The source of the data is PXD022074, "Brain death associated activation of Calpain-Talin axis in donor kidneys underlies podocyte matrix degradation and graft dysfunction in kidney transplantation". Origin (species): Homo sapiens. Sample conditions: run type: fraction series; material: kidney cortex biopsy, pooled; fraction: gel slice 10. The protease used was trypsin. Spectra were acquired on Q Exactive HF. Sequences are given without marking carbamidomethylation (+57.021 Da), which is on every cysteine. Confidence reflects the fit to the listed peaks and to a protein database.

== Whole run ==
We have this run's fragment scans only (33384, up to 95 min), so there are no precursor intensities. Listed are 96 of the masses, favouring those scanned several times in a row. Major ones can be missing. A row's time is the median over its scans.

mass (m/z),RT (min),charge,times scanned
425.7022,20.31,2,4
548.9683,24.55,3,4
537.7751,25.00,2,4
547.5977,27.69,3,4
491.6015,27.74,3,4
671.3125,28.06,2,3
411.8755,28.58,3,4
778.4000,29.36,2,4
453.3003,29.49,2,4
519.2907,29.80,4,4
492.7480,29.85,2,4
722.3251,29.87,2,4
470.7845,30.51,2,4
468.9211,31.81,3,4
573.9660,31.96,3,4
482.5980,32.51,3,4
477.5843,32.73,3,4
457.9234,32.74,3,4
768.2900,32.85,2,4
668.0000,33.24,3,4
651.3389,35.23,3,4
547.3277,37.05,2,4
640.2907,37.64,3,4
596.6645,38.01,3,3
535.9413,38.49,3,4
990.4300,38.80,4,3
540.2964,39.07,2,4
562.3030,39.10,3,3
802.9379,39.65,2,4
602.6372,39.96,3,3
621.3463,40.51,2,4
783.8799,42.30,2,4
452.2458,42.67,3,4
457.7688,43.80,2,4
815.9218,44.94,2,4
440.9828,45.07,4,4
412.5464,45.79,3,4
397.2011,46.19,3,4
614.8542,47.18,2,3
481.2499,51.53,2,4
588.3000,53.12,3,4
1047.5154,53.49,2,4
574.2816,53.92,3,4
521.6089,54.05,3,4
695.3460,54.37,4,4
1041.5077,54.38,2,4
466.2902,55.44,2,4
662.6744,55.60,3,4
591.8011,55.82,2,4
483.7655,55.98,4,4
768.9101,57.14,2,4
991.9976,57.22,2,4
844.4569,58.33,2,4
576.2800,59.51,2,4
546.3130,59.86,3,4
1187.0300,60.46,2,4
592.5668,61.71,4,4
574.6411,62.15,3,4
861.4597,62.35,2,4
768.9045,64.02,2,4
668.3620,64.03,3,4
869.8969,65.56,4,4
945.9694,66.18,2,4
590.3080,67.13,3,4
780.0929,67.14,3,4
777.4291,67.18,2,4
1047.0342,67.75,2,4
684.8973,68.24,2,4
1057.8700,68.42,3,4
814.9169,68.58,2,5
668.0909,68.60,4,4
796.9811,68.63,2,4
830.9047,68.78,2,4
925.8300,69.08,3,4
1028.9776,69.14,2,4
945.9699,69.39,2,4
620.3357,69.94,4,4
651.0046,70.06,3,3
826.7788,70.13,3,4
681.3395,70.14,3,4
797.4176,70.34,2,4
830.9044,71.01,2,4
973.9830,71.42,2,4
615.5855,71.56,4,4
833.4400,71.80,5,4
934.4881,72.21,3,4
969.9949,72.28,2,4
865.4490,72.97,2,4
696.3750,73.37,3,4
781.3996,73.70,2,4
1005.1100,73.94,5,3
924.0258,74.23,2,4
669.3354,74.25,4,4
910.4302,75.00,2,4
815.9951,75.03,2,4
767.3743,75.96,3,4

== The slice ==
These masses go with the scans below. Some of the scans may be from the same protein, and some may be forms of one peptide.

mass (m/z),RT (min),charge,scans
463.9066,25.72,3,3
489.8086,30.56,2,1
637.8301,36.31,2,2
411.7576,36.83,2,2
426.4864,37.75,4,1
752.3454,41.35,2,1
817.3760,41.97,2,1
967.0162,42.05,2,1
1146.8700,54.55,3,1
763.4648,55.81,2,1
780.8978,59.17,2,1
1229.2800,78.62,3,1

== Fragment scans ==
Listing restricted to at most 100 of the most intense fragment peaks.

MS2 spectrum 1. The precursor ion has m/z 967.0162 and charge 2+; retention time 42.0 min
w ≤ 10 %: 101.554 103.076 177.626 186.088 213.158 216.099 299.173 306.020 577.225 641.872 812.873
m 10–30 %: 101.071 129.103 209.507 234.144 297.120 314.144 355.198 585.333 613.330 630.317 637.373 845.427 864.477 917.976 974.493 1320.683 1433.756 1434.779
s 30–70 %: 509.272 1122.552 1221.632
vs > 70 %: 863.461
Interpreted peaks:
ion	m/z
y2 +SK	234.14
y4 +FQ	509.27
y5 +K	637.37
y7 +PE	863.46
y9 +MQ	1122.55
y10 +V	1221.63
y11 +V	1320.68
b6	613.33
y1-H2O	129.10
y8-NH3	974.49
a6	585.33
internal QG	186.09
internal LV	213.16
internal SQ	216.10
internal GQL	299.17
internal QGQ	314.14
internal PEK	355.20
immonium Q	101.07
Candidate peptides:
1) VSQGQLVVMQPEKFQSK | 0.99
Source protein: Protein disulfide-isomerase A4 (PDIA4, P13667)

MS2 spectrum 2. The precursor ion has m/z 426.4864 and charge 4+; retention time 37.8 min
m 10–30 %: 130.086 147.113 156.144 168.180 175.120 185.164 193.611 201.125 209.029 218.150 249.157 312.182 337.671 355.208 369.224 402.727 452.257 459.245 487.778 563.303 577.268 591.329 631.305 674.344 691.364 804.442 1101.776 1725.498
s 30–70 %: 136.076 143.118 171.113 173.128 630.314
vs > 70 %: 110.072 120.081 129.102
Interpreted peaks:
ion	m/z
y1 +K	147.11
y2 +A	218.15
y3 +H	355.21
y5 +AH	563.30
y6 +Q	691.36
y7 +L	804.44
y7 2+	402.73
y8 2+ +V	452.26
y9 2+ +A	487.78
b6	630.31
y1-H2O	129.10
y1-NH3	130.09
y2-NH3	201.13
y6-NH3	674.34
y6-NH3 2+	337.67
immonium H	110.07
Candidate peptides:
1) SKVDEAVAVLQAHHAK | 0.99
Source protein: Polyadenylate-binding protein 4 (PABPC4, Q13310)

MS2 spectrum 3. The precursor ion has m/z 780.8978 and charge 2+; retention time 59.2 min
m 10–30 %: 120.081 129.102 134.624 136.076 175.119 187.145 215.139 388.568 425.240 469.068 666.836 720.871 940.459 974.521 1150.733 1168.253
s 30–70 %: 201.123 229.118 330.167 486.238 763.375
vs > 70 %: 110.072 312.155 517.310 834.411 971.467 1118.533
Interpreted peaks:
ion	m/z
y1 +R	175.12
y4 +TLQ	517.31
y6 +MD	763.38
y7 +A	834.41
y8 +H	971.47
y8 2+	486.24
y9 +F	1118.53
y11 2+ +TL	666.84
b2 +DI	229.12
b3 +T	330.17
b3-H2O	312.16
b4-H2O	425.24
a2	201.12
internal IT-CO	187.15
internal IT	215.14
immonium H	110.07
immonium F	120.08
Candidate peptides:
1) DITLFHAMDTLQR | 0.99
Source protein: Metastasis-associated protein MTA2 (MTA2, O94776)

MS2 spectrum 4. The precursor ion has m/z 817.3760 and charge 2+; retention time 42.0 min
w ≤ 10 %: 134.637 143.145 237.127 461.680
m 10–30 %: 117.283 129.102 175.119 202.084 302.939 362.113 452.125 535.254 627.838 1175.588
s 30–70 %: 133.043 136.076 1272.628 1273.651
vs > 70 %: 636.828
Interpreted peaks:
ion	m/z
y1 +R	175.12
y5	535.25
y11	1175.59
y12 +P	1272.63
y12 2+	636.83
b2 +NS	202.08
b3 +C	362.11
immonium C(cam)	133.04
Candidate peptides:
1) NSCPPTSELLGTSDR | 0.90
Source protein: Glutathione peroxidase 3 (GPX3, P22352)

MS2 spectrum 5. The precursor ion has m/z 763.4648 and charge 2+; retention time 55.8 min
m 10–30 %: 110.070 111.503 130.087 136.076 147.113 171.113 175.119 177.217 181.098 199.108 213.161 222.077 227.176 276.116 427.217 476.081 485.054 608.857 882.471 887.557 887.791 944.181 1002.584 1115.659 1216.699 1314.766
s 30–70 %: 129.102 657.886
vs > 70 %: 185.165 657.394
Interpreted peaks:
ion	m/z
y1 +K	147.11
y8	887.56
y9 +D	1002.58
y10 +L	1115.66
y11 +T	1216.70
y11 2+	608.86
y12 2+ +P	657.39
b2 +LV	213.16
y1-H2O	129.10
y1-NH3	130.09
a2	185.17
internal PT-CO	171.11
internal PT-H2O	181.10
internal PT	199.11
internal PTLD	427.22
Candidate peptides:
1) LVPTLDLDKVVSVK | 0.90
Source protein: Ubiquitin-like modifier-activating enzyme ATG7 (ATG7, O95352)

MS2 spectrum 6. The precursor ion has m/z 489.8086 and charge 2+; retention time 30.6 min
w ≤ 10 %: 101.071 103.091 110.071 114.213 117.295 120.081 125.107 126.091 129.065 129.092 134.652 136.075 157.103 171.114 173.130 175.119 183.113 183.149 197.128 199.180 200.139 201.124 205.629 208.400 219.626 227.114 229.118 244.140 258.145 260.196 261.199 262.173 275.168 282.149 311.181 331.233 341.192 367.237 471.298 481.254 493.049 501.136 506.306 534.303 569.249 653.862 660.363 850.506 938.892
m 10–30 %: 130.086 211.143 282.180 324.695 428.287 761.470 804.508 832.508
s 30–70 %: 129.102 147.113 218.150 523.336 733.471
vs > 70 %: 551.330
Interpreted peaks:
ion	m/z
y1 +K	147.11
y2 +A	218.15
y3 +L	331.23
y4 +P	428.29
b2 +RS	244.14
b3 +P	341.19
b4 2+ +P	219.63
b5 +I	551.33
b6 2+ +P	324.70
b7 +L	761.47
b8 +A	832.51
y1-H2O	129.10
y1-NH3	130.09
y2-H2O	200.14
y2-NH3	201.12
y8-H2O	804.51
b2-NH3	227.11
b5-NH3	534.30
a5	523.34
a7	733.47
internal PI-CO	183.15
internal PI	211.14
internal PLA	282.18
Candidate peptides:
1) RSPPIPLAK | 0.99
Source protein: Protein disulfide-isomerase A4 (PDIA4, P13667)

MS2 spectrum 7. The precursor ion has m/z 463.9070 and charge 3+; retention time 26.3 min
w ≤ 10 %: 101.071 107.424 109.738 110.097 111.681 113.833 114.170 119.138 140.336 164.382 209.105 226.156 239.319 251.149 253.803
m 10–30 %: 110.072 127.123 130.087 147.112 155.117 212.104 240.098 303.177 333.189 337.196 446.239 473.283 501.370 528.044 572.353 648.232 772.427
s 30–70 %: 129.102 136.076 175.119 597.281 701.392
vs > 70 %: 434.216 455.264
Interpreted peaks:
ion	m/z
y1 +R	175.12
y2 +Q	303.18
y3 +M	434.22
y4 +Y	597.28
b3 +KAH	337.20
b6 2+ +LTN	333.19
immonium Q	101.07
immonium H	110.07
immonium Y	136.08
Candidate peptides:
1) KAHLTNQYMQR | 0.99
Source protein: Polyadenylate-binding protein 4 (PABPC4, Q13310)

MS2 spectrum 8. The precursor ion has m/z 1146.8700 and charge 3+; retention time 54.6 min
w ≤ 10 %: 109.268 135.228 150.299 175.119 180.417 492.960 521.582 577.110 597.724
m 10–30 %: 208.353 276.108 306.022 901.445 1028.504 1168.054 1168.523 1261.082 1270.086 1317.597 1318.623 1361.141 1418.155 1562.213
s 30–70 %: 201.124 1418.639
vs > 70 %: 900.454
Interpreted peaks:
ion	m/z
y1 +R	175.12
y8	900.45
y9 +Q	1028.50
y20 2+	1168.05
y22 2+ +AD	1261.08
y23 2+ +L	1317.60
y24 2+ +S	1361.14
y25 2+ +N[Deamidated]	1418.64
y28 2+ +SSL	1562.21
b23 2+	1270.09
b24 2+ +P	1318.62
a2	201.12
Candidate peptides:
1) DISSSLN[Deamidated]SLADSNAREFEEESKQPGVSEQQR | 0.80
2) something else | 0.20
Source protein: Metastasis-associated protein MTA2 (MTA2, O94776), if the peptide is right

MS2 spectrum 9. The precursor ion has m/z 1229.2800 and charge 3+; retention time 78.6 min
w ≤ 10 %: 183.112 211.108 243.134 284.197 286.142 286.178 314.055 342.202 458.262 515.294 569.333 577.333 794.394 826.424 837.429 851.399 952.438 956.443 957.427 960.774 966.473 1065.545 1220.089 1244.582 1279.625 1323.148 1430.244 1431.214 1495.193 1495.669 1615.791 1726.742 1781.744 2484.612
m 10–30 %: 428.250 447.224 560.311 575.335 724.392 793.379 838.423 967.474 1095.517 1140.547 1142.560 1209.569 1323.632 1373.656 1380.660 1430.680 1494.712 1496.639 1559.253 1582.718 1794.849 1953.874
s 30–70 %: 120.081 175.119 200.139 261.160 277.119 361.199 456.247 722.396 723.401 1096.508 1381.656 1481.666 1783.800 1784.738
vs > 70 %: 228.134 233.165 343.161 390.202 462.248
Interpreted peaks:
ion	m/z
y1 +R	175.12
y6	793.38
y7 +Y	956.44
y9 +AI	1140.55
y12 +PED	1481.67
y13 +T	1582.72
y15 +IV	1794.85
y22 2+	1244.58
y24 2+ +SA	1323.63
y26 2+ +IT	1430.68
y28 2+ +GA	1494.71
y29 2+ +E	1559.25
y30 2+ +L	1615.79
b2 +NL	228.13
b3 +D	343.16
b4 +I	456.25
b5 +L	569.33
b8 +EGA	826.42
y20-H2O 2+	1142.56
b2-NH3	211.11
a2	200.14
a4	428.25
internal AIT	286.18
internal LDI	342.20
immonium F	120.08
Candidate peptides:
1) NLDILEGAITSAADQ[Deamidated]GAHIIVTPEDAIYGWNFNR | 0.60
2) something else | 0.40
Source protein: Pantetheinase (VNN1, O95497), if the peptide is right

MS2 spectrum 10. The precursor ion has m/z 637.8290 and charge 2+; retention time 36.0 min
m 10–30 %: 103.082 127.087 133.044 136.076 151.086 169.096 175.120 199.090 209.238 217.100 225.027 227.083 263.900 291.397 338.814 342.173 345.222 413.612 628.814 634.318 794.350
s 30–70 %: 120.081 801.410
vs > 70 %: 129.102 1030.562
Interpreted peaks: -
Candidate peptides: none found

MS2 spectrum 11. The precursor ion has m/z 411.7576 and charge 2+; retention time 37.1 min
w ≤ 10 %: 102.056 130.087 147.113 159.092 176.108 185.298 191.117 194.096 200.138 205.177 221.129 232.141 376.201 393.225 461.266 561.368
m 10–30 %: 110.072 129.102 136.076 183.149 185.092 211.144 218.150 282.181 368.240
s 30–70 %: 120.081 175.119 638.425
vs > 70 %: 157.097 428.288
Against scan 6, the neutral mass is about 156.10 Da lighter. Shared peaks include that scan's y1, y2 and y4. Moved by the same mass: that scan's b3 to 185.09 (b2 here).
Interpreted peaks:
ion	m/z
y1 +K	147.11
y2 +A	218.15
y4 +PL	428.29
y6 +PI	638.43
y7 2+ +P	368.24
b2 +SP	185.09
y1-H2O	129.10
y1-NH3	130.09
y2-H2O	200.14
a2	157.10
internal PI-CO	183.15
internal PI	211.14
internal PLA	282.18
Candidate peptides:
1) SPPIPLAK | 0.99
Source protein: Protein disulfide-isomerase A4 (PDIA4, P13667)

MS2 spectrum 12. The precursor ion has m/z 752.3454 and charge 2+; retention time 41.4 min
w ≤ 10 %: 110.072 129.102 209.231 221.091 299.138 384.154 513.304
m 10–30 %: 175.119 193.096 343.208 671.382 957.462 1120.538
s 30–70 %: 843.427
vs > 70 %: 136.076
Interpreted peaks:
ion	m/z
y1 +R	175.12
y3 +PA	343.21
y5 +GL	513.30
y7 +SA	671.38
y9 +GD	843.43
y10 +N	957.46
y11 +Y	1120.54
b2 +GY	221.09
b3 +Y	384.15
a2	193.10
immonium Y	136.08
Candidate peptides:
1) GYYYNGDSAGLPAR | 0.99
Source protein: Ubiquitin-like modifier-activating enzyme ATG7 (ATG7, O95352)

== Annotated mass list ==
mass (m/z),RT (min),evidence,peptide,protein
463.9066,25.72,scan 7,KAHLTNQYMQR,PABPC4
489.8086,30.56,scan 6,RSPPIPLAK,PDIA4
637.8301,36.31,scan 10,no label,-
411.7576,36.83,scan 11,SPPIPLAK,PDIA4
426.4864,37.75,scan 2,SKVDEAVAVLQAHHAK,PABPC4
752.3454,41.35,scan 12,GYYYNGDSAGLPAR,ATG7
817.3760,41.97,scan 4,NSCPPTSELLGTSDR,GPX3
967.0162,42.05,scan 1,VSQGQLVVMQPEKFQSK,PDIA4
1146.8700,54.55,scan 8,DISSSLN[Deamidated]SLADSNAREFEEESKQPGVSEQQR (uncertain),"MTA2, if the peptide is right"
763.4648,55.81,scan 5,LVPTLDLDKVVSVK,ATG7
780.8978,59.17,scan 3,DITLFHAMDTLQR,MTA2
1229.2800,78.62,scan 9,NLDILEGAITSAADQ[Deamidated]GAHIIVTPEDAIYGWNFNR (uncertain),"VNN1, if the peptide is right"

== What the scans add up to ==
- Scans 1, 6 and 11: 3 peptides of Protein disulfide-isomerase A4 (PDIA4, P13667). These scans cover residues 226-234 and 350-366 of its 645 residues.
- Scans 2 and 7: 2 peptides of Polyadenylate-binding protein 4 (PABPC4, Q13310). These scans cover residues 375-385 and 614-629 of its 644 residues.
- Scans 5 and 12: 2 peptides of Ubiquitin-like modifier-activating enzyme ATG7 (ATG7, O95352). These scans cover residues 49-62 and 344-357 of its 703 residues.